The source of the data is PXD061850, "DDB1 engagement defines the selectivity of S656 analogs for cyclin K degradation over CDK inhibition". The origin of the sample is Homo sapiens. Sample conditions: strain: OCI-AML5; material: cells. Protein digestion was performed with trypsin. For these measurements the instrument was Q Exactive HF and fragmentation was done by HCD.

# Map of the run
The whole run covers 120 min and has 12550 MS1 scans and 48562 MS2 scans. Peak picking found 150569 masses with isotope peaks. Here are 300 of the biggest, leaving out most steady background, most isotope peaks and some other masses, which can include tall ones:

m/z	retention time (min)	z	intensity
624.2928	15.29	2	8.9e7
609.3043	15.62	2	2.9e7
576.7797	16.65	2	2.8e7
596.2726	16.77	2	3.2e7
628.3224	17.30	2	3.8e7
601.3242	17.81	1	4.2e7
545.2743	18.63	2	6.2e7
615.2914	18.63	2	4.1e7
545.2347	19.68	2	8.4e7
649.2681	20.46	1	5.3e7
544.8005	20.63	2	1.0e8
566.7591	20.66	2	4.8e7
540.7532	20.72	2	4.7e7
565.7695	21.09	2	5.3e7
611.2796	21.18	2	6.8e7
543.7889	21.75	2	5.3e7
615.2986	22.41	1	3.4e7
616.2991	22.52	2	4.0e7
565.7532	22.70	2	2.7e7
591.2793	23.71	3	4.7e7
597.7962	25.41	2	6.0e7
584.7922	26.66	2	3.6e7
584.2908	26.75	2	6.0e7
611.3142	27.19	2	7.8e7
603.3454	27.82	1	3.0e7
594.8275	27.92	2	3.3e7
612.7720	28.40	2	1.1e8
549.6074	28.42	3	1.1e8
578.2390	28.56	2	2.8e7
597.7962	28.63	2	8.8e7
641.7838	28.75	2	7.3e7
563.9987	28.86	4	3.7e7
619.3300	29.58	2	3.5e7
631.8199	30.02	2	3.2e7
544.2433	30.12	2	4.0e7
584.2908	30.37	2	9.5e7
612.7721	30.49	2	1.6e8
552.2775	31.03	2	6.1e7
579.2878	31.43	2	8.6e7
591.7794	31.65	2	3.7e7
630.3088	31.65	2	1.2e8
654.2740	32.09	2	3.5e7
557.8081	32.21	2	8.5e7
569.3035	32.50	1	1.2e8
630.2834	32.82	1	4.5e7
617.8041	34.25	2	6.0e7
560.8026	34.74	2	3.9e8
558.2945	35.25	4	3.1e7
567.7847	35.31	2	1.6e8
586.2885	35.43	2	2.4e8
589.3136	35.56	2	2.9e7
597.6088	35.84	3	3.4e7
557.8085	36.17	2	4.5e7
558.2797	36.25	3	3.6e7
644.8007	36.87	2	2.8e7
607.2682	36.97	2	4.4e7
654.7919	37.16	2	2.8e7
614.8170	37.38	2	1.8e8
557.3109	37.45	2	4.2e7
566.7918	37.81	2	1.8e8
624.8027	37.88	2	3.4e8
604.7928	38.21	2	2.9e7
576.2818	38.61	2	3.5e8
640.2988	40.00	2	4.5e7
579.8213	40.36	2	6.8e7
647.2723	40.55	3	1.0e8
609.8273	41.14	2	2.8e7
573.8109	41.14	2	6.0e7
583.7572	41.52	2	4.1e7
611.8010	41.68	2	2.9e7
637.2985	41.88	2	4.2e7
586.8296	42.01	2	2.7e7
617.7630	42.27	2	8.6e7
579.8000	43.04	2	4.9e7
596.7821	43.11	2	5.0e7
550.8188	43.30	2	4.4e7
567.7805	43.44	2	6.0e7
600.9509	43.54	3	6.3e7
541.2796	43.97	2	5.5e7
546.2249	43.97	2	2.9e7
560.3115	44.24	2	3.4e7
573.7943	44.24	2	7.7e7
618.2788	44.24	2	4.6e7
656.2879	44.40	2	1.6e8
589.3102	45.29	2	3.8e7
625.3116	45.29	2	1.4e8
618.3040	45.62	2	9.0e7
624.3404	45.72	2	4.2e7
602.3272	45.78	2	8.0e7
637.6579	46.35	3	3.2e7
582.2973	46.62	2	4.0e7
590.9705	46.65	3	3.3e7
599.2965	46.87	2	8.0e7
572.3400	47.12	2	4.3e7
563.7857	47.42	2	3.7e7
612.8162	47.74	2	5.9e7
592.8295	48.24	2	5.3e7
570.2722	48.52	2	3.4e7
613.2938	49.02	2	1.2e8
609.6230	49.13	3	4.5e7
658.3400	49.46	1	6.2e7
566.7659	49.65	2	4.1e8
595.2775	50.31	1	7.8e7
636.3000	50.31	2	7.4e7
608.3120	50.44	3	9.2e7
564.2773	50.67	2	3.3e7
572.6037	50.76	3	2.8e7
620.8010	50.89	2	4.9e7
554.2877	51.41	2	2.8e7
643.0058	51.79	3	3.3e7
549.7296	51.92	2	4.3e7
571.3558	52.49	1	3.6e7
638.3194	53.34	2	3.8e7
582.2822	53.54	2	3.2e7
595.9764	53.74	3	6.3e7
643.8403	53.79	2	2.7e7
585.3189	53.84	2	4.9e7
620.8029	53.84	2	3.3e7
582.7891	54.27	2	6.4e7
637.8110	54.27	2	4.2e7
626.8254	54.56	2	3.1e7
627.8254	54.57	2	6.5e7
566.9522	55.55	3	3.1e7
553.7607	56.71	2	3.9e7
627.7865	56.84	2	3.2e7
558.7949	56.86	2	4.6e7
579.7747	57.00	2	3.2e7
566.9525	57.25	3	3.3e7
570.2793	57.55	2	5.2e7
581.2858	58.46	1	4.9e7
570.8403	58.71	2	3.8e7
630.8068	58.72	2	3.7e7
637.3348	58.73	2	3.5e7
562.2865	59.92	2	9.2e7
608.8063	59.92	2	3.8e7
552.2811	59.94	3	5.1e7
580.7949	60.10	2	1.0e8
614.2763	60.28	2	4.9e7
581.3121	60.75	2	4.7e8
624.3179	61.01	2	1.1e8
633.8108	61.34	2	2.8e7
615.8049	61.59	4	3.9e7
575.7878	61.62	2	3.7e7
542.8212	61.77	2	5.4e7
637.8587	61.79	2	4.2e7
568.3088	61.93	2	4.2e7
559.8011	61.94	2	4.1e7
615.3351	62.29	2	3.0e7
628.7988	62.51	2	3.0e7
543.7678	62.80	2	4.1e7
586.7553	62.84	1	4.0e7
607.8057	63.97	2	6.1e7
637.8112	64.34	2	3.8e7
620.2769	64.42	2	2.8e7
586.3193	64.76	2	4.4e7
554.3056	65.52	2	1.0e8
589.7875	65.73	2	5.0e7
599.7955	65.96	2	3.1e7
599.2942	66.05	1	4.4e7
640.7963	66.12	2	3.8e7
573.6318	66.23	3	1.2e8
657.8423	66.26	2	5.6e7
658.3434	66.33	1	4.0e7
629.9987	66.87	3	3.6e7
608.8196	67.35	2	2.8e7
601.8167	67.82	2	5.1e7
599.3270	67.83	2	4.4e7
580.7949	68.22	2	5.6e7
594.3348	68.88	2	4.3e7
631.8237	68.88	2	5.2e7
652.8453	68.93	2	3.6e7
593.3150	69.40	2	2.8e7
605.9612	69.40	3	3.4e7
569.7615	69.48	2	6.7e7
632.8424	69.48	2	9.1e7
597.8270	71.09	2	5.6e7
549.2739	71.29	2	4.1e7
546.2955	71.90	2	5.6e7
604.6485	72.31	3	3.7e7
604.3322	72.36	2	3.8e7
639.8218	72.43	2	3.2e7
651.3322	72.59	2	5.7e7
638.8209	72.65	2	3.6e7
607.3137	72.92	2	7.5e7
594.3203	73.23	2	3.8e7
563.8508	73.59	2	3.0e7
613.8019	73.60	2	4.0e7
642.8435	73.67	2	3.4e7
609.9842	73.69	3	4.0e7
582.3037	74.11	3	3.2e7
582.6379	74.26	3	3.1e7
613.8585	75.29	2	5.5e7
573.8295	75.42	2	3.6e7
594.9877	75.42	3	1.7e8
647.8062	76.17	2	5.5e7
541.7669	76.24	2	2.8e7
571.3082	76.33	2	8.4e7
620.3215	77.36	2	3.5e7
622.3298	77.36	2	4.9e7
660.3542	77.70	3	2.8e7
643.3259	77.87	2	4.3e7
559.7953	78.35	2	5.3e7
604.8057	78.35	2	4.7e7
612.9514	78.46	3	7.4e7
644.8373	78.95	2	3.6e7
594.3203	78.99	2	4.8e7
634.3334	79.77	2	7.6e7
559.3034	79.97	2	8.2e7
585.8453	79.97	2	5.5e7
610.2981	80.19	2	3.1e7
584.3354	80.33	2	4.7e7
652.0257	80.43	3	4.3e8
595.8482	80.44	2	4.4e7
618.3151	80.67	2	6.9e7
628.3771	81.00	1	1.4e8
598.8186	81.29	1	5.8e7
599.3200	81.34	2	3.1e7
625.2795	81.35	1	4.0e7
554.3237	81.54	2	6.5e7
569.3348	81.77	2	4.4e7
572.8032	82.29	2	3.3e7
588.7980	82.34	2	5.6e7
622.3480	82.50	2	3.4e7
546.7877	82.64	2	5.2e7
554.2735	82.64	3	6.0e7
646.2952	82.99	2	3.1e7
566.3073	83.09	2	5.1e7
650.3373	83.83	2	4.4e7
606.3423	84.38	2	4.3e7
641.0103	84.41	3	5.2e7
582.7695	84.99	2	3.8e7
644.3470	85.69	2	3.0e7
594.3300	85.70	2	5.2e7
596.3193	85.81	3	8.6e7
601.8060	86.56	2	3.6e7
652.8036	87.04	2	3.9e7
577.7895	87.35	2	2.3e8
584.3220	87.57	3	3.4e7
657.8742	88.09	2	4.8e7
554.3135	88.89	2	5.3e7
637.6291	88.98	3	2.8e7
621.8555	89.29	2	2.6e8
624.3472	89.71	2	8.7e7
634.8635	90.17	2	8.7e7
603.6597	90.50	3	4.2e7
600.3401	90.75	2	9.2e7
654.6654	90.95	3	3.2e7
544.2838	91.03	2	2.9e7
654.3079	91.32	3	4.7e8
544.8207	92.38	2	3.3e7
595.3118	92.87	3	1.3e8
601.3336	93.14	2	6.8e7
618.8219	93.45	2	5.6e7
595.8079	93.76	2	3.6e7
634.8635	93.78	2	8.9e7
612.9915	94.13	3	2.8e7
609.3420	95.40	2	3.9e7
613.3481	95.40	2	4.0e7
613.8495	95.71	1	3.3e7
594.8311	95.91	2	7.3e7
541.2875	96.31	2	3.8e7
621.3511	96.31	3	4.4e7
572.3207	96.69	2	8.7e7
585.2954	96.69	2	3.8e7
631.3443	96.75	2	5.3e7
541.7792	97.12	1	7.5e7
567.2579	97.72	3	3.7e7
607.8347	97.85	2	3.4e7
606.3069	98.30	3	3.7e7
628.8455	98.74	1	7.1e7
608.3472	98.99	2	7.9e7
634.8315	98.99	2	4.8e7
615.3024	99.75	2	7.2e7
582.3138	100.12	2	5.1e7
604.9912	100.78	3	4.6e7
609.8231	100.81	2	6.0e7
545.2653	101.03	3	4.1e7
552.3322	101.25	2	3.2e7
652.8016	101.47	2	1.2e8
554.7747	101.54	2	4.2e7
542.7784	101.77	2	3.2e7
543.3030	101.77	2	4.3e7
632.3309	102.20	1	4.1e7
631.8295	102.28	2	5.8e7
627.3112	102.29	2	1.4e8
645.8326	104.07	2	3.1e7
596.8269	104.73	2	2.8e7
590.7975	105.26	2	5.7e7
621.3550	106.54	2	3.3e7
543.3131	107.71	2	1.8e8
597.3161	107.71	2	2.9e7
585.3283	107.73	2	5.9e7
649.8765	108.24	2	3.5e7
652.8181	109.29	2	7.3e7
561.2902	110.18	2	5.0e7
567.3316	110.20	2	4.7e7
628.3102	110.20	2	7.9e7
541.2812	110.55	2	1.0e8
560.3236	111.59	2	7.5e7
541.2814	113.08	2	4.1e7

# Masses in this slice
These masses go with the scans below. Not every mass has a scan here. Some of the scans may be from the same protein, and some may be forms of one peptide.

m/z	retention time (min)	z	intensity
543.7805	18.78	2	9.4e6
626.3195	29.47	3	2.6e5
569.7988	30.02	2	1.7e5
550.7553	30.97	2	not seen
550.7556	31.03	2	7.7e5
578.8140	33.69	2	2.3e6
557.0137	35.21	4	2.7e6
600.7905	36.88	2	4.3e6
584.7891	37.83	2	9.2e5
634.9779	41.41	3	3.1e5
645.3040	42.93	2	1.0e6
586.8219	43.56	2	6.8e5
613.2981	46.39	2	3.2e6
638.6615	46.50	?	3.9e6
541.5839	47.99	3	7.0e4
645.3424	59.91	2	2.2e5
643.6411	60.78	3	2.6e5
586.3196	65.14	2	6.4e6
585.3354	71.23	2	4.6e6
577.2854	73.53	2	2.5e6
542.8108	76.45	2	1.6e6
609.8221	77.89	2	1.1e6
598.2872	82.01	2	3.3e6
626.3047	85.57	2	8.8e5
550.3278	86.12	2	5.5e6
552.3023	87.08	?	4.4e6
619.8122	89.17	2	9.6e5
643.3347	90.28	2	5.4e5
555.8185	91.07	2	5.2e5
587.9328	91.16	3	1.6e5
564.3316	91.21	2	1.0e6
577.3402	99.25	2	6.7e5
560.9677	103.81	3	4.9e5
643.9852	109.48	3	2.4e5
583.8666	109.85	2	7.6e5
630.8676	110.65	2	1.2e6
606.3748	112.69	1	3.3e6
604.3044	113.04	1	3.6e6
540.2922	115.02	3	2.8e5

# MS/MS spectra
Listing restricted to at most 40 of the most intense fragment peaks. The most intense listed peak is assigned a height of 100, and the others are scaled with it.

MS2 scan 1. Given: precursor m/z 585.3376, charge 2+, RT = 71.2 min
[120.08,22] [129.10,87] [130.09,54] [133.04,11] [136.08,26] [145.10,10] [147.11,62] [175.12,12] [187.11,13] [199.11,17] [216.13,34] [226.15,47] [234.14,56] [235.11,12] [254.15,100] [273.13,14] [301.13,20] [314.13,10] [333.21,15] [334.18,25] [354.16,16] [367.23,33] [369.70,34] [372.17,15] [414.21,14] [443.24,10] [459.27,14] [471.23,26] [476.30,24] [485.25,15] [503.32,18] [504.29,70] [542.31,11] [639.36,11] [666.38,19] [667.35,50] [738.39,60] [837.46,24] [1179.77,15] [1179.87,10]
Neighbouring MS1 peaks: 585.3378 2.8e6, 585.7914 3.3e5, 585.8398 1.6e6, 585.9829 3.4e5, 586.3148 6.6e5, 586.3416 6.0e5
Top candidate: (+26)-LNLHYAVVSK
Probability: 90%
Alternatives: none found
From: Glutamine--tRNA ligase (QARS1, P47897)
Fragment matches:
ion	m/z
y1-18	129.10
y1-17	130.09
immonium Y	136.08
y1	147.11
internal VS	187.11
y2-18	216.13
a2	226.15
y2	234.14
internal YA	235.11
b2	254.15
internal HY-28	273.13
internal HY	301.13
y3	333.21
b5^2	334.18
b3	367.23
b6^2	369.70
internal HYA	372.17
internal LHY	414.21
internal HYAV	471.23
a4	476.30
internal LHYA	485.25
y5	503.32
b4	504.29
a5	639.36
y6	666.38
b5	667.35
b6	738.39
b7	837.46

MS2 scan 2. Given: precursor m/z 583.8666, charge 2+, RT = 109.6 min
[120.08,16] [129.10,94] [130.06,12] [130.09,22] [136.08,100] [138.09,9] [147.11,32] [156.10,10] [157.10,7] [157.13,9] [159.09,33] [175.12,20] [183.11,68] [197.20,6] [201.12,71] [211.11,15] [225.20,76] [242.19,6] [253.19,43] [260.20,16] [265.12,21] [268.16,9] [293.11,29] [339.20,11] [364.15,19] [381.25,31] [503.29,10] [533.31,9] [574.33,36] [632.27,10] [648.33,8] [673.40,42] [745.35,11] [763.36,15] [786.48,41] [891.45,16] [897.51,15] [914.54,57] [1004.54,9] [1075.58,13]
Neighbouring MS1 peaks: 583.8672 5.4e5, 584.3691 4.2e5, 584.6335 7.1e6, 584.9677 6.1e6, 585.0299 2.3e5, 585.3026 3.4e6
Top candidate: (+26)-ILQLVATGAVR
Probability: 75%
Alternatives: none found
From: Glutamine--tRNA ligase (QARS1, P47897), if the peptide is right
Fragment matches:
ion	m/z
y1	175.12
a2	225.20
b2	253.19
b3	381.25
y5	503.29
y6	574.33
y7	673.40
y8	786.48
y9-17	897.51
y9	914.54

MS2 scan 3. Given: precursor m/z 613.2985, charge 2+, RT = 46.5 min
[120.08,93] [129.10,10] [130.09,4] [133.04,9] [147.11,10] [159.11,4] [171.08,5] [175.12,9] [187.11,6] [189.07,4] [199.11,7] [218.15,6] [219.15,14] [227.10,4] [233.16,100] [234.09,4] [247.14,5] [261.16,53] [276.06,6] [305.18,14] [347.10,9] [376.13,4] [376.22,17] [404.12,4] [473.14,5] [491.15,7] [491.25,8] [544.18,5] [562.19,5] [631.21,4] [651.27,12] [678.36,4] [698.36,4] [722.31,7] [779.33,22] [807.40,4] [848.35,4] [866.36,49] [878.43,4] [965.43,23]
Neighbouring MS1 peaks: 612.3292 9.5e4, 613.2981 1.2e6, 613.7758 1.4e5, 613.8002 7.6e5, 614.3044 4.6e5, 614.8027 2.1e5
Top candidate: LFVSGAC(cam)DASAK
Probability: 99%
Alternatives: none found
From: Guanine nucleotide-binding protein G(I)/G(S)/G(T) subunit beta-1 (GNB1, P62873)
Fragment matches:
ion	m/z
immonium F	120.08
y1-18	129.10
y1-17	130.09
immonium C(cam)	133.04
y1	147.11
internal VS-28	159.11
internal VS	187.11
y2	218.15
internal FV-28	219.15
a2	233.16
internal FV	247.14
b2	261.16
internal C(cam)D	276.06
y3	305.18
internal AC(cam)D	347.10
internal SGAC(cam)	376.13
y4	376.22
internal GAC(cam)D	404.12
y5	491.25
y6	651.27
y7	722.31
y8	779.33
y9-18	848.35
y9	866.36
y10	965.43

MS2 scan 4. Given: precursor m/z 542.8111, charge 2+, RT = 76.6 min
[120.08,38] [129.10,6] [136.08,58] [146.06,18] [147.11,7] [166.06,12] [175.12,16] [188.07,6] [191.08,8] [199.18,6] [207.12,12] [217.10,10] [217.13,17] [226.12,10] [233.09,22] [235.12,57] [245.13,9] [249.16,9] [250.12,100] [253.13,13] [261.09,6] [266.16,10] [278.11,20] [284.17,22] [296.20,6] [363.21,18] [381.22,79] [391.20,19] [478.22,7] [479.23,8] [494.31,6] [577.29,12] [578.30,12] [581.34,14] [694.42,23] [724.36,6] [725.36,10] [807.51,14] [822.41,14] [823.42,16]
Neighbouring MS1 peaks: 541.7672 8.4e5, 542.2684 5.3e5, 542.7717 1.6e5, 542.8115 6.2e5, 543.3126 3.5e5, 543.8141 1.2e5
Top candidate: NYLLSLPHK
Probability: 99%
Alternatives: none found
From: Mitogen-activated protein kinase 1 (MAPK1, P28482)
Fragment matches:
ion	m/z
y1-18	129.10
immonium Y	136.08
y1	147.11
internal PH-28	207.12
internal PH	235.12
a2	250.12
b2-17	261.09
y2-18	266.16
b2	278.11
y2	284.17
y3-18	363.21
y3	381.22
b3	391.20
y4	494.31
y5	581.34
y6	694.42
y7	807.51

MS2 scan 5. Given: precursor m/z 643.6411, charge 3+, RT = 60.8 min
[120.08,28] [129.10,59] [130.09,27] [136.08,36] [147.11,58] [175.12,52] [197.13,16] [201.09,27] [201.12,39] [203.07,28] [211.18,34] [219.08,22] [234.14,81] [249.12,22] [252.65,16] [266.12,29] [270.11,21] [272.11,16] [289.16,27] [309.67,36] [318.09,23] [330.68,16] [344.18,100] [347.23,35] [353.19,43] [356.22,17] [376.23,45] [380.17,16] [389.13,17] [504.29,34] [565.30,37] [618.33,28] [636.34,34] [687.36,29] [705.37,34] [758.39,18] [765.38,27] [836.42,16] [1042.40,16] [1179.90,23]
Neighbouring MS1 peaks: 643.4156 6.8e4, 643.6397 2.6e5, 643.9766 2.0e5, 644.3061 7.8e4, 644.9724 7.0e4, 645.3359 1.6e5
Top candidate: (+26)-LVHQNSASDDAEASMISK
Probability: 90%
Alternatives: none found
From: Cullin-1 (CUL1, Q13616)
Fragment matches:
ion	m/z
y1-18	129.10
y1-17	130.09
y1	147.11
internal AE	201.09
internal IS	201.12
internal SD	203.07
a2	211.18
internal SM	219.08
y2	234.14
b4^2	252.65
internal HQ	266.12
b5^2	309.67
internal SDD	318.09
b6-18^2	344.18
y3	347.23
b6^2	353.19
b3	376.23
internal HQN	380.17
internal ASDD	389.13
b4	504.29
y5	565.30
b5	618.33
y6	636.34
b6-18	687.36
b6	705.37
b7-18	758.39
y7	765.38
y8	836.42

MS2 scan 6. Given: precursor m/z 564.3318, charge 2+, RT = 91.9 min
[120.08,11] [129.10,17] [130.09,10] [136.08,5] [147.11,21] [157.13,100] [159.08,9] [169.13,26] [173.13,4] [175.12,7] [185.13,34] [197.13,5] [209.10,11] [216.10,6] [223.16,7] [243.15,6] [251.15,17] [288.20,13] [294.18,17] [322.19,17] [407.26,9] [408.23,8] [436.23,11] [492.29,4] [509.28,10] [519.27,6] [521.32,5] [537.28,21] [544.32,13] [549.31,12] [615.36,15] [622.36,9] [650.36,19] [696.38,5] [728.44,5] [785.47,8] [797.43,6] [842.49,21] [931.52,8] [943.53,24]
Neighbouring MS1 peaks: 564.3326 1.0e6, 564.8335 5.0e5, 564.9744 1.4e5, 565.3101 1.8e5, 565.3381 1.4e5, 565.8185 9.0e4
Top candidate: ALTGGIAHLFK
Probability: 99%
Alternatives: none found
From: Dihydrolipoyl dehydrogenase, mitochondrial (DLD, P09622)
Fragment matches:
ion	m/z
immonium F	120.08
y1-18	129.10
y1-17	130.09
y1	147.11
a2	157.13
internal TG	159.08
b2	185.13
internal AH	209.10
internal TGG	216.10
internal HL-28	223.16
internal HL	251.15
y2	294.18
internal IAH	322.19
y3	407.26
y4	544.32
y5	615.36
y6	728.44
y7	785.47
y8	842.49
y9	943.53

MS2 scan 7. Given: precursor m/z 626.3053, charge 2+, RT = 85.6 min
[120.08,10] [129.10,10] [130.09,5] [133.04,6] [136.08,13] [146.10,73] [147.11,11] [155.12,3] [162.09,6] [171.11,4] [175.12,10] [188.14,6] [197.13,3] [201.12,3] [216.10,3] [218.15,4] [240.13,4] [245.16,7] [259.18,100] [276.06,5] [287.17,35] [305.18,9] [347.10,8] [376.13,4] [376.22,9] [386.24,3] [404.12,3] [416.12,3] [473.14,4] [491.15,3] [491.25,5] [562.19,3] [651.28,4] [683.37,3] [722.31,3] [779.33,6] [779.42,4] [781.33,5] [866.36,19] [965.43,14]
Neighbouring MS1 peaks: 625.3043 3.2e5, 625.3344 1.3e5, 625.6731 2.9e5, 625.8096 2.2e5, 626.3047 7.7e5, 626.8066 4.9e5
Against scan 3, this peptide measures about 26.01 Da heavier. Recurring here: scan 3's y3, y4, y5, y6, y7, y8, y9 and y10. Moved by the same mass: that scan's b2 to 287.17.
Top candidate: (+26)-LFVSGAC(cam)DASAK
Probability: 85%
Alternatives: none found
From: Guanine nucleotide-binding protein G(I)/G(S)/G(T) subunit beta-1 (GNB1, P62873)
Fragment matches:
ion	m/z
immonium F	120.08
y1-18	129.10
y1-17	130.09
immonium C(cam)	133.04
y1	147.11
y2-17	201.12
internal SGA	216.10
y2	218.15
a2	259.18
internal C(cam)D	276.06
b2	287.17
y3	305.18
internal AC(cam)D	347.10
internal SGAC(cam)	376.13
y4	376.22
b3	386.24
internal GAC(cam)D	404.12
y5	491.25
y6	651.28
y7	722.31
y8	779.33
y9	866.36
y10	965.43

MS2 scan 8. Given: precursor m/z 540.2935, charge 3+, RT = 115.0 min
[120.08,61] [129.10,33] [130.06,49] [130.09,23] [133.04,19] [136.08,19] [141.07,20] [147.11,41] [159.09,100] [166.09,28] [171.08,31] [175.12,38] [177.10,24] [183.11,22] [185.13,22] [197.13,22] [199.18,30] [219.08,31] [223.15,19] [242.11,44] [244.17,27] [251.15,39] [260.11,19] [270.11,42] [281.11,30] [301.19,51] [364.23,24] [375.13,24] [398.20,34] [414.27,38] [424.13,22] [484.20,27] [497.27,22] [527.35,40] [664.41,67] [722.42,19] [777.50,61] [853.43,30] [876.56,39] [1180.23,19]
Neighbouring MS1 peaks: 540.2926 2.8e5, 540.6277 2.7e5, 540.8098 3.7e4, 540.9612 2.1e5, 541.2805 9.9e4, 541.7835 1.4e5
Top candidate: (+26)-NEVDMQVLHLLGPK
Probability: 90%
Alternatives: none found
From: Glutamine--tRNA ligase (QARS1, P47897)
Fragment matches:
ion	m/z
y1-18	129.10
y1-17	130.09
b1	141.07
y1	147.11
a2	242.11
y2	244.17
b2	270.11
y3	301.19
internal LHL	364.23
internal DMQ	375.13
y4	414.27
b4	484.20
y5	527.35
y6	664.41
y7	777.50
y8	876.56

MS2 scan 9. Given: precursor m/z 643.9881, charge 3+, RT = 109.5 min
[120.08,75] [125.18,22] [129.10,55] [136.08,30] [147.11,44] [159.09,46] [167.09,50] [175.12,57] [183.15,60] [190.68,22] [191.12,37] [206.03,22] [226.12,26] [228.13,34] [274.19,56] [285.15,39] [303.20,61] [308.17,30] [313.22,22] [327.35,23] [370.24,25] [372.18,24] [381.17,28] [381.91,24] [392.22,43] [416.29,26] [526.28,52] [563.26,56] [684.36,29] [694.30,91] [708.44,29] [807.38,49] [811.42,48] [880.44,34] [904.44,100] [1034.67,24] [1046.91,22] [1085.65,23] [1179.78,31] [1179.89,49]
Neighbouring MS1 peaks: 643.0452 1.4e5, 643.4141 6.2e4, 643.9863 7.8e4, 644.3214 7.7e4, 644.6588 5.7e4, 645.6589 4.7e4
Top candidate: (cam)-AFIHWVSQPLMC(cam)EVR
Probability: 60%
Alternatives: AFIH(cam)WVSQPLMC(cam)EVR (confidence 10%)
The doubt is over which residue is modified.
From: Glutamine--tRNA ligase (QARS1, P47897), if the peptide is right
Fragment matches under the best match:
ion	m/z
immonium F	120.08
immonium W	159.09
y1	175.12
internal QP	226.12
y2	274.19
b4	526.28
y4	563.26
b11^2	684.36
y5	694.30
y6	807.38
b6	811.42
b7-18	880.44
y7	904.44

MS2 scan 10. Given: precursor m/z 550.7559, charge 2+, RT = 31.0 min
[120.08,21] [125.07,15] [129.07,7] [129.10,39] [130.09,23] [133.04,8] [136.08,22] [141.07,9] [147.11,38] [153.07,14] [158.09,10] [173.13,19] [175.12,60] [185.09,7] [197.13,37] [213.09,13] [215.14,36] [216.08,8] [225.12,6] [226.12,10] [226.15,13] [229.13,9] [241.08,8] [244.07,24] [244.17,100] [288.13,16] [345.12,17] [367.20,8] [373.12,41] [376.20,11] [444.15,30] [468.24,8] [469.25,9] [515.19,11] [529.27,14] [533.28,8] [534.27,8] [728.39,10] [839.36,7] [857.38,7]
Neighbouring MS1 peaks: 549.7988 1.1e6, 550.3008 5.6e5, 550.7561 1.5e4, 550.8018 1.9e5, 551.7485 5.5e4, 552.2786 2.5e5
Top candidate: (+26)-C(cam)GEAALNDPK
Probability: 90%
Alternatives: none found
From: Cullin-1 (CUL1, Q13616)
Fragment matches:
ion	m/z
y1-18	129.10
y1-17	130.09
immonium C(cam)	133.04
y1	147.11
a2	216.08
y2-18	226.15
b2	244.07
y2	244.17
a3	345.12
b3	373.12
b4	444.15
b5	515.19
y7	728.39

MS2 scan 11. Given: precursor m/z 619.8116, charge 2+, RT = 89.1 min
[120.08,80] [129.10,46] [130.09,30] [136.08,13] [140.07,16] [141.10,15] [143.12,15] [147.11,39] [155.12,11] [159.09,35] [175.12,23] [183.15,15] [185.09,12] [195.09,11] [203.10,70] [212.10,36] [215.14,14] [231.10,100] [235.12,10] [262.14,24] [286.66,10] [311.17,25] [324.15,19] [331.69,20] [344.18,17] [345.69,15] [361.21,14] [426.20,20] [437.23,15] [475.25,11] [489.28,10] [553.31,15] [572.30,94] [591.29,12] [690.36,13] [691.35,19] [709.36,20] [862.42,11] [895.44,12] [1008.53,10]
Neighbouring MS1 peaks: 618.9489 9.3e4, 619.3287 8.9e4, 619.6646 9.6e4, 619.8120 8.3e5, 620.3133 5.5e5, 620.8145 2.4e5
Top candidate: TEIWHPNVDK
Probability: 99%
Alternatives: none found
From: Ubiquitin-conjugating enzyme E2 G1 (UBE2G1, P62253)
Fragment matches:
ion	m/z
y1-18	129.10
y1-17	130.09
y1	147.11
immonium W	159.09
a2	203.10
internal PN	212.10
b2	231.10
internal HP	235.12
y2	262.14
internal PNV	311.17
internal WH	324.15
b3	344.18
y3	361.21
internal PNVD	426.20
internal IWH	437.23
y4	475.25
y5	572.30
y6-18	691.35
y6	709.36
y7	895.44
y8	1008.53

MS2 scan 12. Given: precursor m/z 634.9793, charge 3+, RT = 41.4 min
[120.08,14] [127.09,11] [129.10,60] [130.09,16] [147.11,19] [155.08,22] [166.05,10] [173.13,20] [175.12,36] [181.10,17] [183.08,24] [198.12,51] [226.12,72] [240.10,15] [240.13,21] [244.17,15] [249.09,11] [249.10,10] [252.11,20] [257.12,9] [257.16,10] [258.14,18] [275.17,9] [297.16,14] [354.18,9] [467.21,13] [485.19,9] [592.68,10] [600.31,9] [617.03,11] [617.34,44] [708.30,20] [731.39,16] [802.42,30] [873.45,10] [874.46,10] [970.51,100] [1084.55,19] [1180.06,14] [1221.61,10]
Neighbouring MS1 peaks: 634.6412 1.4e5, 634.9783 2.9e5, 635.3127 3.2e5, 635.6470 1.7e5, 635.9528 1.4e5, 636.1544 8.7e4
Top candidate: (+26)-AQAEQQHNPAANPTMIR
Probability: 85%
Alternatives: none found
From: CCR4-NOT transcription complex subunit 1 (CNOT1, A5YKK6)
Fragment matches:
ion	m/z
y1	175.12
a2	198.12
b2	226.12
internal PAA	240.13
internal HN	252.11
internal QQ	257.12
b3	297.16
internal NPAA	354.18
b8^2	467.21
y5-17	600.31
y5	617.34
y6	731.39
y7	802.42
y9	970.51
y10	1084.55
y11	1221.61

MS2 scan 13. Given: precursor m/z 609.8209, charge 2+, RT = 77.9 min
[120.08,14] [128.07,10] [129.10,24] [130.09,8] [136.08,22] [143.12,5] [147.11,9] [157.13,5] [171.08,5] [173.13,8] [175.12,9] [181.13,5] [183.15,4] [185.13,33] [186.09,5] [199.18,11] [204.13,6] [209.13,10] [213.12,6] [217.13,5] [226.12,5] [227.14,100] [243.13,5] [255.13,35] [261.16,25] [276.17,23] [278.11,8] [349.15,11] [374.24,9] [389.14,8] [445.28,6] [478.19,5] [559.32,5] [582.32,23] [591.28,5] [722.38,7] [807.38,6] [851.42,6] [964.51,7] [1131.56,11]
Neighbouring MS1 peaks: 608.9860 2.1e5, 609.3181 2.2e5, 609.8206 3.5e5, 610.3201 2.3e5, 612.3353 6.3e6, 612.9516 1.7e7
Top candidate: (+26)-EVLEYNAIGGK
Probability: 85%
Alternatives: none found
From: Farnesyl pyrophosphate synthase (FDPS, P14324)
Fragment matches:
ion	m/z
a1	128.07
y1-18	129.10
y1-17	130.09
immonium Y	136.08
y1	147.11
internal AI-28	157.13
internal AI	185.13
internal NA	186.09
y2	204.13
a2	227.14
internal LE	243.13
b2	255.13
y3	261.16
internal YN	278.11
internal YNA	349.15
y4	374.24
y5	445.28
internal EYNA	478.19
y6	559.32
y7	722.38
y8	851.42
y9	964.51

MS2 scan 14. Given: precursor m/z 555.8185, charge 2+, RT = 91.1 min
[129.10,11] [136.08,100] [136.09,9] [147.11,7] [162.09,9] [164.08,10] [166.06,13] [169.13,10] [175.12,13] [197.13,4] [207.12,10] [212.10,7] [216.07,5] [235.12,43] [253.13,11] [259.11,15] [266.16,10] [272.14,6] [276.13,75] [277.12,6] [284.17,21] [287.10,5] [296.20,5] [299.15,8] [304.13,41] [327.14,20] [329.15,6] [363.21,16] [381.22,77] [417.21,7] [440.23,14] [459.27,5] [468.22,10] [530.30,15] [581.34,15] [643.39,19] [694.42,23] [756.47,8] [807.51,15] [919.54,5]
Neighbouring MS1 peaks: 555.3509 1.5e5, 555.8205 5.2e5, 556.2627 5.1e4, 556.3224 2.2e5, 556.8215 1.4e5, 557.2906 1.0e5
Compared with scan 4, this peptide measures about 26.01 Da heavier. Shared peaks include scan 4's y1, y2, y3, y5, y6 and y7. Shifted by that mass: scan 4's b2 to 304.13, b3 to 417.21.
Top candidate: (+26)-NYLLSLPHK
Probability: 80%
Alternatives: none found
From: Mitogen-activated protein kinase 1 (MAPK1, P28482), if the peptide is right
Fragment matches:
ion	m/z
y1-18	129.10
immonium Y	136.08
y1	147.11
internal PH-28	207.12
internal PH	235.12
y2-18	266.16
a2	276.13
y2	284.17
b2-17	287.10
b2	304.13
y3-18	363.21
y3	381.22
b3	417.21
y5	581.34
y6	694.42
y7	807.51

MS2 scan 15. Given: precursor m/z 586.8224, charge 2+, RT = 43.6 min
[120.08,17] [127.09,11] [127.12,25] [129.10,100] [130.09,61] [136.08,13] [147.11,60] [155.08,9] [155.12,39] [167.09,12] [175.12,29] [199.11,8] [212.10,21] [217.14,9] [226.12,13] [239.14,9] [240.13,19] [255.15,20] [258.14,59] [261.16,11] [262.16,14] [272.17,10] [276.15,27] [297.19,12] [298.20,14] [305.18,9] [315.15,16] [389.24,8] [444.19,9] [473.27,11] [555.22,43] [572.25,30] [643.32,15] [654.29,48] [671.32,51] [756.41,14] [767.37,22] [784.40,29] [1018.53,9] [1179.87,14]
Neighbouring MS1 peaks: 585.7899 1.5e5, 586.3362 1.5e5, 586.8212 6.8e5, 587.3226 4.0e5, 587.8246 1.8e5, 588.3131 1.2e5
Top candidate: (+26)-KC(cam)EQVLIEK
Probability: 90%
Alternatives: none found
From: Cullin-1 (CUL1, Q13616)
Fragment matches:
ion	m/z
a1	127.12
y1-18	129.10
y1-17	130.09
y1	147.11
b1	155.12
y2-18	258.14
y2	276.15
b2	315.15
y3	389.24
b3	444.19
b4-17	555.22
b4	572.25
a5	643.32
b5-17	654.29
b5	671.32
a6	756.41
b6-17	767.37
b6	784.40
y8	1018.53

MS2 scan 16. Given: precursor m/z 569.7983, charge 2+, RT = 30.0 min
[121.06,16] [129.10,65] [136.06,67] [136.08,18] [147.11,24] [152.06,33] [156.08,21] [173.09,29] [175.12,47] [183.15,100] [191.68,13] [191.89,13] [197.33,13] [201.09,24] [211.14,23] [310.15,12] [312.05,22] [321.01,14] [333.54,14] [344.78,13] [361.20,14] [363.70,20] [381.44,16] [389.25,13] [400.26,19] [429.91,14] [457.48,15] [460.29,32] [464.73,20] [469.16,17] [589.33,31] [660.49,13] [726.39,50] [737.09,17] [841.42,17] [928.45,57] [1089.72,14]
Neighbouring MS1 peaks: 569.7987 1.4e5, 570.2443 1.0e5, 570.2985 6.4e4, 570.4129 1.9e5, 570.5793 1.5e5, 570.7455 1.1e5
Top candidate: PISDHEATLR
Probability: 50%
Alternatives: PLSDHEATLR (confidence 50%)
The I/L forms fit the peaks equally well.
From: HLA class I histocompatibility antigen, C alpha chain (HLA-C, P10321) (or a close relative)
Fragment matches under the best match:
ion	m/z
internal AT	173.09
y1	175.12
a2	183.15
internal EA	201.09
b2	211.14
y6^2	363.70
y3	389.25
y4	460.29
y8^2	464.73
internal SDHE	469.16
y5	589.33
y6	726.39
y7	841.42
y8	928.45

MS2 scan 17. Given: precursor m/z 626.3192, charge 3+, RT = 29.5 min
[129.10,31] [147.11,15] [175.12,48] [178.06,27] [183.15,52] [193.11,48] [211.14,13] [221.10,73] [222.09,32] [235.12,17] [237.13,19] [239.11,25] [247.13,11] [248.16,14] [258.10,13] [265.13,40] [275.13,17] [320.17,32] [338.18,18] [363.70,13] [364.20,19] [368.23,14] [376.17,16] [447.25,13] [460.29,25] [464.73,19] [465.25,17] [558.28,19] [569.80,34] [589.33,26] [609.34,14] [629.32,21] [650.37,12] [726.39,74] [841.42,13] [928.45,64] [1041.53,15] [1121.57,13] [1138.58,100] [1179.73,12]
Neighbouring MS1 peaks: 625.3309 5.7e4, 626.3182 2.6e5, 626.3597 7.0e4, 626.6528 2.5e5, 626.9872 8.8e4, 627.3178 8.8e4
Top candidate: (+26)-THVTHHPISDHEATLR
Probability: 20%
Alternatives: (+26)-THVTHHPLSDHEATLR (confidence 20%)
The I/L forms fit the peaks equally well.
From: HLA class I histocompatibility antigen, C alpha chain (HLA-C, P10321) (or a close relative), if the peptide is right
Fragment matches under the best match:
ion	m/z
y1	175.12
internal PI-28	183.15
internal PI	211.14
internal TH-18	221.10
internal HP	235.12
a2	237.13
internal TH	239.11
internal HH-28	247.13
b2	265.13
internal HH	275.13
internal HVT-18	320.17
internal HVT	338.18
y6^2	363.70
b3	364.20
internal THH	376.17
y4	460.29
y8^2	464.73
b4	465.25
y10^2	569.80
y5	589.33
y11-18^2	629.32
y6	726.39
y7	841.42
y8	928.45
y9	1041.53
y10	1138.58

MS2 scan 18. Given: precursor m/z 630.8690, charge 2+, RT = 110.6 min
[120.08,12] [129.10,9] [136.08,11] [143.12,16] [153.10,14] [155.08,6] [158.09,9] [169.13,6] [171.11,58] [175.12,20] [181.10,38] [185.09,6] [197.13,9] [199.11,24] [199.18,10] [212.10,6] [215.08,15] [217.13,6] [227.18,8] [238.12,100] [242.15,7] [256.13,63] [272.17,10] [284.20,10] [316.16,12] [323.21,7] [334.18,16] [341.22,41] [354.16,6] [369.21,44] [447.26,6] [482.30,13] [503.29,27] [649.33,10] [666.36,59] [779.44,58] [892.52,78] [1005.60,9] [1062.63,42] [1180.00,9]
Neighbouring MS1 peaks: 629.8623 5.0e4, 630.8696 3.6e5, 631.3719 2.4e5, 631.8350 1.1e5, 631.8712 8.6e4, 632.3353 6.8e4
Top candidate: (+26)-ATGILLYGLASR
Probability: 90%
Alternatives: none found
From: Glutamine--tRNA ligase (QARS1, P47897)
Fragment matches:
ion	m/z
immonium Y	136.08
y1-17	158.09
a2	171.11
y1	175.12
b2-18	181.10
b2	199.11
internal IL-28	199.18
internal IL	227.18
b3-18	238.12
internal GLA	242.15
b3	256.13
internal GIL	284.20
y3-17	316.16
internal LYG	334.18
a4	341.22
b4	369.21
internal LLYG	447.26
b5	482.30
y5	503.29
y6-17	649.33
y6	666.36
y7	779.44
y8	892.52
y9	1005.60
y10	1062.63

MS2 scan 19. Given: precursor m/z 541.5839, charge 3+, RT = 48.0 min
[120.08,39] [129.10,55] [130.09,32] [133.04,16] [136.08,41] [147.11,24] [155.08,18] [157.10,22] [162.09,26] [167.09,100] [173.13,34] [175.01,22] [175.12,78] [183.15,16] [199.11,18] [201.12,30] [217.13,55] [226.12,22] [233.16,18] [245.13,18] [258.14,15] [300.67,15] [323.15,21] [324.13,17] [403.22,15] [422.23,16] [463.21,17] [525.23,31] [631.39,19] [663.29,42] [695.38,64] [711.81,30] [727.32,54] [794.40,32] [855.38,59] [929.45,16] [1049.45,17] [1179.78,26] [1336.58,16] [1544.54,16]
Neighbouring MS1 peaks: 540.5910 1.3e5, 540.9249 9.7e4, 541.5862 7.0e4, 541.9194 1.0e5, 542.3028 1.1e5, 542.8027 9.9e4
Top candidate: ISPFEH(cam)QTYC(cam)QR
Probability: 90%
Alternatives: none found
From: Mitogen-activated protein kinase 1 (MAPK1, P28482) (or a close relative)
Fragment matches:
ion	m/z
immonium F	120.08
immonium C(cam)	133.04
immonium Y	136.08
a2	173.13
y1	175.12
b2	201.12
y3	463.21
y7^2	525.23
y9^2	663.29
y10^2	711.81
y5	727.32
y6	855.38
y7	1049.45

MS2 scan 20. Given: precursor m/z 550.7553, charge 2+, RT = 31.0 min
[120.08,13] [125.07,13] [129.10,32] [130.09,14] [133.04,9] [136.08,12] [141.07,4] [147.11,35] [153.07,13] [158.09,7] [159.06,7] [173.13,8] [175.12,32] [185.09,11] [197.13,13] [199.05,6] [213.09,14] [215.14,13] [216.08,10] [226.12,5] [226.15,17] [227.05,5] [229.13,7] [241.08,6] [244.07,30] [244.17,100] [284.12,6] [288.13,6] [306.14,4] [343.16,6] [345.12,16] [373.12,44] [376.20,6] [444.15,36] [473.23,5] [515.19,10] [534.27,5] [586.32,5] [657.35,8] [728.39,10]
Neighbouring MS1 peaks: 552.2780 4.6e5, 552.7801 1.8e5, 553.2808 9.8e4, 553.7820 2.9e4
Same precursor as scan 10 and at about the same time. The peaks in common include scan 10's b2, b3, b4, b5, y1, y2 and y7.
Top candidate: (+26)-C(cam)GEAALNDPK
Probability: 90%
Alternatives: none found
From: Cullin-1 (CUL1, Q13616)
Fragment matches:
ion	m/z
y1-18	129.10
y1-17	130.09
immonium C(cam)	133.04
y1	147.11
a1	159.06
internal DP-28	185.09
internal DP	213.09
a2	216.08
y2-18	226.15
b2	244.07
y2	244.17
internal LND	343.16
a3	345.12
b3	373.12
b4	444.15
y4	473.23
b5	515.19
y5	586.32
y6	657.35
y7	728.39

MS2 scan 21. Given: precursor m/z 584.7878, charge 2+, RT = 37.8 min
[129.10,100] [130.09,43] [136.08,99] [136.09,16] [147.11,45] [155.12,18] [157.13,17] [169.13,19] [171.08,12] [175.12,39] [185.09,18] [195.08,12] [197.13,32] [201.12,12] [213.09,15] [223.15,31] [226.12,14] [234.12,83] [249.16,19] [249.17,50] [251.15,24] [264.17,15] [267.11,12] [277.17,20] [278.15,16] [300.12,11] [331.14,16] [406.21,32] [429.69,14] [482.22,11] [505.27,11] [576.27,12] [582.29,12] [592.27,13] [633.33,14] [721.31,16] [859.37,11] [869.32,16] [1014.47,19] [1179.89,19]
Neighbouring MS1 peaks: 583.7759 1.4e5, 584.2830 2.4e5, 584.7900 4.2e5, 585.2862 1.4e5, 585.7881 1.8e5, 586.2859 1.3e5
Top candidate: (+26)-IHEVQEEMK
Probability: 70%
Alternatives: none found
From: Ubiquitin conjugation factor E4 B (UBE4B, O95155), if the peptide is right
Fragment matches:
ion	m/z
y1-18	129.10
y1-17	130.09
y1	147.11
a2	249.17
b2	277.17
y2	278.15
b3	406.21
b4	505.27
prec-17^2	576.27
b5	633.33

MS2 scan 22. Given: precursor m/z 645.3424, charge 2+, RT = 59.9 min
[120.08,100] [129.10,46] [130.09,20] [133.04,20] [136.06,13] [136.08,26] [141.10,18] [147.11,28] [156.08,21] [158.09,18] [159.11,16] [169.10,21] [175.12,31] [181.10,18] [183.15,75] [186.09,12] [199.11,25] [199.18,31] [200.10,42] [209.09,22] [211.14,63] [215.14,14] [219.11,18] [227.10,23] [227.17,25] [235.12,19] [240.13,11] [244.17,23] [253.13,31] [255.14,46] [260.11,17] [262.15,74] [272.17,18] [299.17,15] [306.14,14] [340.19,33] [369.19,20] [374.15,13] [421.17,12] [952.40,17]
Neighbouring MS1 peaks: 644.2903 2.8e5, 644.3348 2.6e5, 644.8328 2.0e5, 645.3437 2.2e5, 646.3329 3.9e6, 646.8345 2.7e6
Top candidate: no confident match

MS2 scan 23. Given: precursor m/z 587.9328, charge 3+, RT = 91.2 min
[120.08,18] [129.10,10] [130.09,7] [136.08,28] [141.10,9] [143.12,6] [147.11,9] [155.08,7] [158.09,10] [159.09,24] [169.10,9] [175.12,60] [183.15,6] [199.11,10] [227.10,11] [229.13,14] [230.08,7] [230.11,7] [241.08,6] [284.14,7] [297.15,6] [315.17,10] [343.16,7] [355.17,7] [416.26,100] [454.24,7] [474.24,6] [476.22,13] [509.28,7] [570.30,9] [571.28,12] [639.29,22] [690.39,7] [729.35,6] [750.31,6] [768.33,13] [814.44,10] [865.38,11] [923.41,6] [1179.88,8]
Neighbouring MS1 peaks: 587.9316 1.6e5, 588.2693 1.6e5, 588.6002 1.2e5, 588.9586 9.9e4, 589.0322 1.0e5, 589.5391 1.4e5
Top candidate: APWVEQEGPEYWDR
Probability: 99%
Alternatives: none found
From: HLA class I histocompatibility antigen, C alpha chain (HLA-C, P10321)
Fragment matches:
ion	m/z
immonium Y	136.08
a2	141.10
internal GP	155.08
y1-17	158.09
immonium W	159.09
b2	169.10
y1	175.12
internal PE-28	199.11
internal PE	227.10
internal PW	284.14
b3	355.17
b4	454.24
y3	476.22
y4	639.29
y5-18	750.31
y5	768.33
y6	865.38

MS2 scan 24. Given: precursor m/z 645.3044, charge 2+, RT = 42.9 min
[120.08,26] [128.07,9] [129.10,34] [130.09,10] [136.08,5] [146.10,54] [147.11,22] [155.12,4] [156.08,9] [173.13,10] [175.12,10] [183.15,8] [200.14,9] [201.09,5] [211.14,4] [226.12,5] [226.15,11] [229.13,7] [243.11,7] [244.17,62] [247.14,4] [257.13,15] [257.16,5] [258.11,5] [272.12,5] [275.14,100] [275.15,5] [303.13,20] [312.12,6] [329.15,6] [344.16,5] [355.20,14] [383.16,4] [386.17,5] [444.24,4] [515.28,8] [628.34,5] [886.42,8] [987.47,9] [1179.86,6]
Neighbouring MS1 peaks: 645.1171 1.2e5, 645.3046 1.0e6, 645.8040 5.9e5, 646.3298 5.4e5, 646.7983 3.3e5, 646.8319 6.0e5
Top candidate: (+26)-EFTNQEAAEPK
Probability: 85%
Alternatives: none found
From: Leucine-rich repeat flightless-interacting protein 1 (LRRFIP1, Q32MZ4)
Fragment matches:
ion	m/z
immonium F	120.08
a1	128.07
y1-18	129.10
y1-17	130.09
y1	147.11
internal EA	201.09
y2-18	226.15
internal NQ	243.11
y2	244.17
internal QE	258.11
internal EAA	272.12
a2	275.14
b2	303.13
internal QEA	329.15
internal TNQ	344.16
y3-18	355.20
b3-18	386.17
y4	444.24
y5	515.28
y8	886.42
y9	987.47

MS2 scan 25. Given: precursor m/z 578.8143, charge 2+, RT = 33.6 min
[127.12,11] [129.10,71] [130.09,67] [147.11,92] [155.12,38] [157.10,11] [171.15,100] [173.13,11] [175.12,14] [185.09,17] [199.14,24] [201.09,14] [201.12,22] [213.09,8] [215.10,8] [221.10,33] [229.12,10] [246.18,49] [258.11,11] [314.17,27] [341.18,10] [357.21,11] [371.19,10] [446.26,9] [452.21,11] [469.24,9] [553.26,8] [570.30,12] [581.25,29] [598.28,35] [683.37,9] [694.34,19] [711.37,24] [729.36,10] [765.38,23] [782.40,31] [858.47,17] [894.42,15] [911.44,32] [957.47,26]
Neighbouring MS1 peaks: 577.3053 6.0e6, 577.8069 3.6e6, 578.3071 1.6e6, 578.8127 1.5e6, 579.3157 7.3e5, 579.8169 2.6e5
Top candidate: (+26)-KGEQELAEVK
Probability: 85%
Alternatives: none found
From: Neutral amino acid transporter A (SLC1A4, P43007)
Fragment matches:
ion	m/z
a1	127.12
y1-18	129.10
y1-17	130.09
y1	147.11
b1	155.12
internal AE	201.09
internal EV-28	201.12
internal EV	229.12
y2	246.18
internal EQ	258.11
internal ELA	314.17
b3	341.18
y3-18	357.21
internal QEL	371.19
y4	446.26
b4-17	452.21
b4	469.24
prec-17^2	570.30
b5-17	581.25
b5	598.28
a6	683.37
b6-17	694.34
b6	711.37
b7-17	765.38
b7	782.40
b8-17	894.42
b8	911.44

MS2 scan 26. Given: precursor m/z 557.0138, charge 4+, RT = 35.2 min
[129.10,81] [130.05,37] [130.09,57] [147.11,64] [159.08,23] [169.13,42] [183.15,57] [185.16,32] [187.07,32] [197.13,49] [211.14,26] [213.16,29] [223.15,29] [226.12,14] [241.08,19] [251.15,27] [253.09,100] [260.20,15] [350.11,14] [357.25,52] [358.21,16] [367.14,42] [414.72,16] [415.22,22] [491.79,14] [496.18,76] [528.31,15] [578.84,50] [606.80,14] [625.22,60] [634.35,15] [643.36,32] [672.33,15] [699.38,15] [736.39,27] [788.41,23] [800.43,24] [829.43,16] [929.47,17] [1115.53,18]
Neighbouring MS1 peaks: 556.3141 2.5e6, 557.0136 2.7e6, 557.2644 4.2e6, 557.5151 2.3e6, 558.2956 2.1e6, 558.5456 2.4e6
Top candidate: DHNEEEGEETGLRDEKPIK
Probability: 99%
Alternatives: none found
From: Leucine-rich repeat flightless-interacting protein 1 (LRRFIP1, Q32MZ4)
Fragment matches:
ion	m/z
y1-18	129.10
y1-17	130.09
y1	147.11
internal TG	159.08
internal PI-28	183.15
internal EG	187.07
internal PI	211.14
b2	253.09
y2	260.20
b3-17	350.11
y3	357.25
b3	367.14
b4	496.18
y9^2	528.31
y10^2	578.84
b5	625.22
y11-18^2	634.35
y11^2	643.36
y13^2	736.39

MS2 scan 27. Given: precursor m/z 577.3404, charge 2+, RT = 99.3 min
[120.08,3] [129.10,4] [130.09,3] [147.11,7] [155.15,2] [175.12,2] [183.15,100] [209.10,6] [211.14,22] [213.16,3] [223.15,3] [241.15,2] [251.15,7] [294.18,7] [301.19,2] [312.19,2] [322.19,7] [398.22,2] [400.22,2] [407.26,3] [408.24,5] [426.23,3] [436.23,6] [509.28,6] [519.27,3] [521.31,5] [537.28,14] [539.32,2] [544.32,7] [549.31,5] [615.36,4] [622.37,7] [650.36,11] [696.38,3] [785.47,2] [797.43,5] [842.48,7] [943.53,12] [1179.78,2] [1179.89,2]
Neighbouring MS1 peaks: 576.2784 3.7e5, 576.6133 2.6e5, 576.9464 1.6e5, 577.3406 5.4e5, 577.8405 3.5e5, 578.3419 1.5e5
Compared with scan 6, this peptide measures about 26.02 Da heavier. The peaks in common include scan 6's y1, y2, y3, y4, y5, y7, y8 and y9. Moved by the same mass: scan 6's b2 to 211.14.
Top candidate: (+26)-ALTGGIAHLFK
Probability: 85%
Alternatives: none found
From: Dihydrolipoyl dehydrogenase, mitochondrial (DLD, P09622)
Fragment matches:
ion	m/z
immonium F	120.08
y1-18	129.10
y1-17	130.09
y1	147.11
a2	183.15
internal AH	209.10
b2	211.14
internal HL-28	223.15
internal HL	251.15
y2	294.18
b3	312.19
internal IAH	322.19
internal HLF	398.22
y3	407.26
b5	426.23
b6-18	521.31
b6	539.32
y4	544.32
y5	615.36
y7	785.47
y8	842.48
y9	943.53

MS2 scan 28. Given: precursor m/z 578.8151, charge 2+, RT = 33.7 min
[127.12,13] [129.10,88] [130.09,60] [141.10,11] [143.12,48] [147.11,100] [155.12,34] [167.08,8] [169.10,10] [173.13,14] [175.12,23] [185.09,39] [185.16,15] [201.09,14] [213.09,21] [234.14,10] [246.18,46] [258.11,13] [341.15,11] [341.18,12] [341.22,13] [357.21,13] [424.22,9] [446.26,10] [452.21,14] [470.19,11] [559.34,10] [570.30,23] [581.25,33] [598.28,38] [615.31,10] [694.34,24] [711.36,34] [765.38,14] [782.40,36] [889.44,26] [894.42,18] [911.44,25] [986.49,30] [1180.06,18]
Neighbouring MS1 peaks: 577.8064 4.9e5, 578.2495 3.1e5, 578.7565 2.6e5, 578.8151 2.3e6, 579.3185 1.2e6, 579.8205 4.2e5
The same precursor as scan 25 and at about the same time. Shared peaks include scan 25's b3, b5, b6, b7, b8, y1, y2 and y4.
Top candidate: (+26)-KGEQELAEVK
Probability: 85%
Alternatives: none found
From: Neutral amino acid transporter A (SLC1A4, P43007)
Fragment matches:
ion	m/z
a1	127.12
y1-18	129.10
y1-17	130.09
y1	147.11
b1	155.12
internal AE	201.09
y2	246.18
internal EQ	258.11
b3	341.18
y3-18	357.21
y4	446.26
b4-17	452.21
y5	559.34
prec-17^2	570.30
b5-17	581.25
b5	598.28
b6-17	694.34
b6	711.36
b7-17	765.38
b7	782.40
b8-17	894.42
b8	911.44

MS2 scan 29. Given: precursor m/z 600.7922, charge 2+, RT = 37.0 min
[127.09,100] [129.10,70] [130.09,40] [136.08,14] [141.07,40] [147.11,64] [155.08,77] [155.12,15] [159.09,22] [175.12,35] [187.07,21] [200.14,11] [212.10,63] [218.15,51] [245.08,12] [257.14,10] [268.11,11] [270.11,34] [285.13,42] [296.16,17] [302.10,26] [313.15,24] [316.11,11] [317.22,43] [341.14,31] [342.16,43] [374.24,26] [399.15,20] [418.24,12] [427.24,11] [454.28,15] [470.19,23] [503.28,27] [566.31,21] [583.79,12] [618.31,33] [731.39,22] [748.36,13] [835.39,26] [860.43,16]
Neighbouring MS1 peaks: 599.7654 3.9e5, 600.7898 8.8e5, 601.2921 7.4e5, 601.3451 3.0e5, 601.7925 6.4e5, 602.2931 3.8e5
Top candidate: (+26)-AGGEELDEGVAK
Probability: 90%
Alternatives: none found
From: Leucine-rich repeat flightless-interacting protein 1 (LRRFIP1, Q32MZ4)
Fragment matches:
ion	m/z
a2	127.09
y1-18	129.10
y1-17	130.09
y1	147.11
b2	155.08
internal GE	187.07
y2-18	200.14
b3	212.10
y2	218.15
internal DE	245.08
internal DEG	302.10
a4	313.15
internal GEE	316.11
y3	317.22
b4	341.14
y4	374.24
b5	470.19
y5	503.28
y6	618.31
y7	731.39
y8	860.43

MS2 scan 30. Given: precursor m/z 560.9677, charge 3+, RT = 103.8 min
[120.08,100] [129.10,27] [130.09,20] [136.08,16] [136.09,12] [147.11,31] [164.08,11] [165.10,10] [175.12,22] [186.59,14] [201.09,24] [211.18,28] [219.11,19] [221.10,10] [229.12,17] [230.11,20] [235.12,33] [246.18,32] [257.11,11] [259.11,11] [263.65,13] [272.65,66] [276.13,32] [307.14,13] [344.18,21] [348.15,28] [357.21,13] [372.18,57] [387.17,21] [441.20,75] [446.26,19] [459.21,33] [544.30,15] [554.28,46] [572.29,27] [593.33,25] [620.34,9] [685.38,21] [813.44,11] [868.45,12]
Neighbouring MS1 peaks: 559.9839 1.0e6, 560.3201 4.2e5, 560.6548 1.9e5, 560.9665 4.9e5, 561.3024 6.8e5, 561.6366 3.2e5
Top candidate: (+26)-HAHSILQFQFAEVK
Probability: 90%
Alternatives: none found
From: Leucine-rich repeat flightless-interacting protein 1 (LRRFIP1, Q32MZ4)
Fragment matches:
ion	m/z
immonium F	120.08
y1-18	129.10
y1-17	130.09
a1	136.09
y1	147.11
b1	164.08
b3^2	186.59
internal AE	201.09
internal FA	219.11
b4-18^2	221.10
internal EV	229.12
b4^2	230.11
b2	235.12
y2	246.18
internal QF	276.13
a3	344.18
internal FAE	348.15
y3-18	357.21
b3	372.18
b4-18	441.20
y4	446.26
b4	459.21
a5	544.30
b5-18	554.28
b5	572.29
y5	593.33
b6	685.38
b7	813.44
y7	868.45

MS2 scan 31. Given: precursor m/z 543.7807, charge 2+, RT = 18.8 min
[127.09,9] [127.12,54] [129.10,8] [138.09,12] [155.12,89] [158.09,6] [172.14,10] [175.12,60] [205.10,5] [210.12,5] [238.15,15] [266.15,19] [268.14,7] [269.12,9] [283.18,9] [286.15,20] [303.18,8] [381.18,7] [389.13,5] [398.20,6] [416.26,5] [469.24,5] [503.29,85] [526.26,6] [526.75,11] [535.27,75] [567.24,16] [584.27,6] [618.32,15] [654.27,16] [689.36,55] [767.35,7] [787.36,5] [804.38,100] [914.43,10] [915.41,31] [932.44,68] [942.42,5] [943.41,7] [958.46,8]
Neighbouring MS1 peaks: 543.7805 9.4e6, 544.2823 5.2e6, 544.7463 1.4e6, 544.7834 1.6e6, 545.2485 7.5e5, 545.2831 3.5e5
Top candidate: (+26)-KQDADSLQR
Probability: 90%
Alternatives: none found
From: Farnesyl pyrophosphate synthase (FDPS, P14324)
Fragment matches:
ion	m/z
a1	127.12
b1	155.12
y1-17	158.09
y1	175.12
b2-17	266.15
b2	283.18
y2-17	286.15
y2	303.18
b3-17	381.18
internal DADS	389.13
b3	398.20
y3	416.26
b4	469.24
y4	503.29
prec-17^2	535.27
b5-17	567.24
b5	584.27
y5	618.32
b6-17	654.27
y6	689.36
b7-17	767.35
y7-17	787.36
y7	804.38
y8-18	914.43
y8-17	915.41
y8	932.44

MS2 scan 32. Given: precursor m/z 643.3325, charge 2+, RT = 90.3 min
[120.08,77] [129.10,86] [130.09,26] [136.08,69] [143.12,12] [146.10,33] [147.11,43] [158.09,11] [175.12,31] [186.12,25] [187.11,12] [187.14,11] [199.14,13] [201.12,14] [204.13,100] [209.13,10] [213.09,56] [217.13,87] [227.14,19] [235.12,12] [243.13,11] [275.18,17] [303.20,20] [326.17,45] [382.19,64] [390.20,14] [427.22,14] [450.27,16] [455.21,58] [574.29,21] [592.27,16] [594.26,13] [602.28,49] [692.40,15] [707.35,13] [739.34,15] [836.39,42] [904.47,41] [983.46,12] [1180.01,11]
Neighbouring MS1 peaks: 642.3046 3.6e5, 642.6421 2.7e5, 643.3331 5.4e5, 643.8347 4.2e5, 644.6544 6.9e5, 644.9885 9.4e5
Top candidate: (+26)-AFHPDLEFVGK
Probability: 85%
Alternatives: none found
From: Acyl-CoA 6-desaturase (FADS2, O95864)
Fragment matches:
ion	m/z
immonium F	120.08
y1-18	129.10
y1-17	130.09
y1	147.11
y2-18	186.12
y2-17	187.11
y2	204.13
internal PD	213.09
a2	217.13
internal HP	235.12
internal LE	243.13
y3	303.20
internal PDL	326.17
b3	382.19
internal LEF	390.20
y4	450.27
internal PDLE	455.21
b5	594.26
internal PDLEF	602.28
y6	692.40
b6	707.35
b7	836.39
y8	904.47
b8	983.46

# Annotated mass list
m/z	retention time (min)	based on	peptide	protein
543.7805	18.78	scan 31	(+26)-KQDADSLQR	FDPS
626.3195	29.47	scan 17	(+26)-THVTHHPISDHEATLR (only a guess)	HLA-C (or a close relative), if the peptide is right
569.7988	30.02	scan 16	PISDHEATLR (I or L uncertain)	HLA-C (or a close relative)
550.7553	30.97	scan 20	(+26)-C(cam)GEAALNDPK	CUL1
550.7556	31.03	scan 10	(+26)-C(cam)GEAALNDPK	CUL1
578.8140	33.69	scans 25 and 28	(+26)-KGEQELAEVK	SLC1A4
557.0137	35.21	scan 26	DHNEEEGEETGLRDEKPIK	LRRFIP1
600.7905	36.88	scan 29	(+26)-AGGEELDEGVAK	LRRFIP1
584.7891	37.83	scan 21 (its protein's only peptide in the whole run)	(+26)-IHEVQEEMK (uncertain)	UBE4B, if the peptide is right (rests on one peptide)
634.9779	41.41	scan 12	(+26)-AQAEQQHNPAANPTMIR	CNOT1
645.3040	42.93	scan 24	(+26)-EFTNQEAAEPK	LRRFIP1
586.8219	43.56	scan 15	(+26)-KC(cam)EQVLIEK	CUL1
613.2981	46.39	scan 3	LFVSGAC(cam)DASAK	GNB1
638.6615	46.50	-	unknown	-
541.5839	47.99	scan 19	ISPFEH(cam)QTYC(cam)QR	MAPK1 (or a close relative)
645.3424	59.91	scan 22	unknown	-
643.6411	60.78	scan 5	(+26)-LVHQNSASDDAEASMISK	CUL1
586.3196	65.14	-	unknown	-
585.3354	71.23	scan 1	(+26)-LNLHYAVVSK	QARS1
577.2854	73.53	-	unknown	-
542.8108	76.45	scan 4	NYLLSLPHK	MAPK1
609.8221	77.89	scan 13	(+26)-EVLEYNAIGGK	FDPS
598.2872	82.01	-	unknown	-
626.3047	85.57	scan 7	(+26)-LFVSGAC(cam)DASAK	GNB1
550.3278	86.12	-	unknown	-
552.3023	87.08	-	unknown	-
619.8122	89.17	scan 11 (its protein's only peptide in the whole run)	TEIWHPNVDK	UBE2G1 (rests on one peptide)
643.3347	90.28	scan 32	(+26)-AFHPDLEFVGK	FADS2
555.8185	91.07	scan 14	(+26)-NYLLSLPHK (uncertain)	MAPK1, if the peptide is right
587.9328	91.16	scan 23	APWVEQEGPEYWDR	HLA-C
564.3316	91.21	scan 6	ALTGGIAHLFK	DLD
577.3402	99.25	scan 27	(+26)-ALTGGIAHLFK	DLD
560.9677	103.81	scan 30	(+26)-HAHSILQFQFAEVK	LRRFIP1
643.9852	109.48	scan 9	(cam)-AFIHWVSQPLMC(cam)EVR (uncertain)	QARS1, if the peptide is right
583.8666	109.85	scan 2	(+26)-ILQLVATGAVR (uncertain)	QARS1, if the peptide is right
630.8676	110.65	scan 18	(+26)-ATGILLYGLASR	QARS1
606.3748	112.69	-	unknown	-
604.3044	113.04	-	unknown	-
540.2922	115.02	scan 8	(+26)-NEVDMQVLHLLGPK	QARS1

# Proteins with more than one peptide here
- Scans 1, 8 and 18: 3 peptides of Glutamine--tRNA ligase (QARS1, P47897). These scans cover residues 51-62, 167-180 and 487-496 of its 775 residues. Scans 2 and 9 may belong here too.
- Scans 4 and 19: 2 peptides of Mitogen-activated protein kinase 1 (MAPK1, P28482). These scans cover residues 56-67 and 262-270 of its 360 residues. 1 of the peptides could also come from a close relative. Scan 14 may belong here too.
- Scans 5, 10, 15 and 20: 3 peptides of Cullin-1 (CUL1, Q13616). These scans cover residues 290-298, 355-364 and 474-491 of its 776 residues.
- Scans 13 and 31: 2 peptides of Farnesyl pyrophosphate synthase (FDPS, P14324). These scans cover residues 113-123 and 142-150 of its 419 residues.
- Scans 16 and 23: 2 peptides of HLA class I histocompatibility antigen, C alpha chain (HLA-C, P10321). These scans cover residues 73-86 and 217-226 of its 366 residues. 1 of the peptides could also come from a close relative. Scan 17 may belong here too.
- Scans 24, 26, 29 and 30: 4 peptides of Leucine-rich repeat flightless-interacting protein 1 (LRRFIP1, Q32MZ4). These scans cover residues 225-238, 475-485, 497-515 and 691-702 of its 808 residues.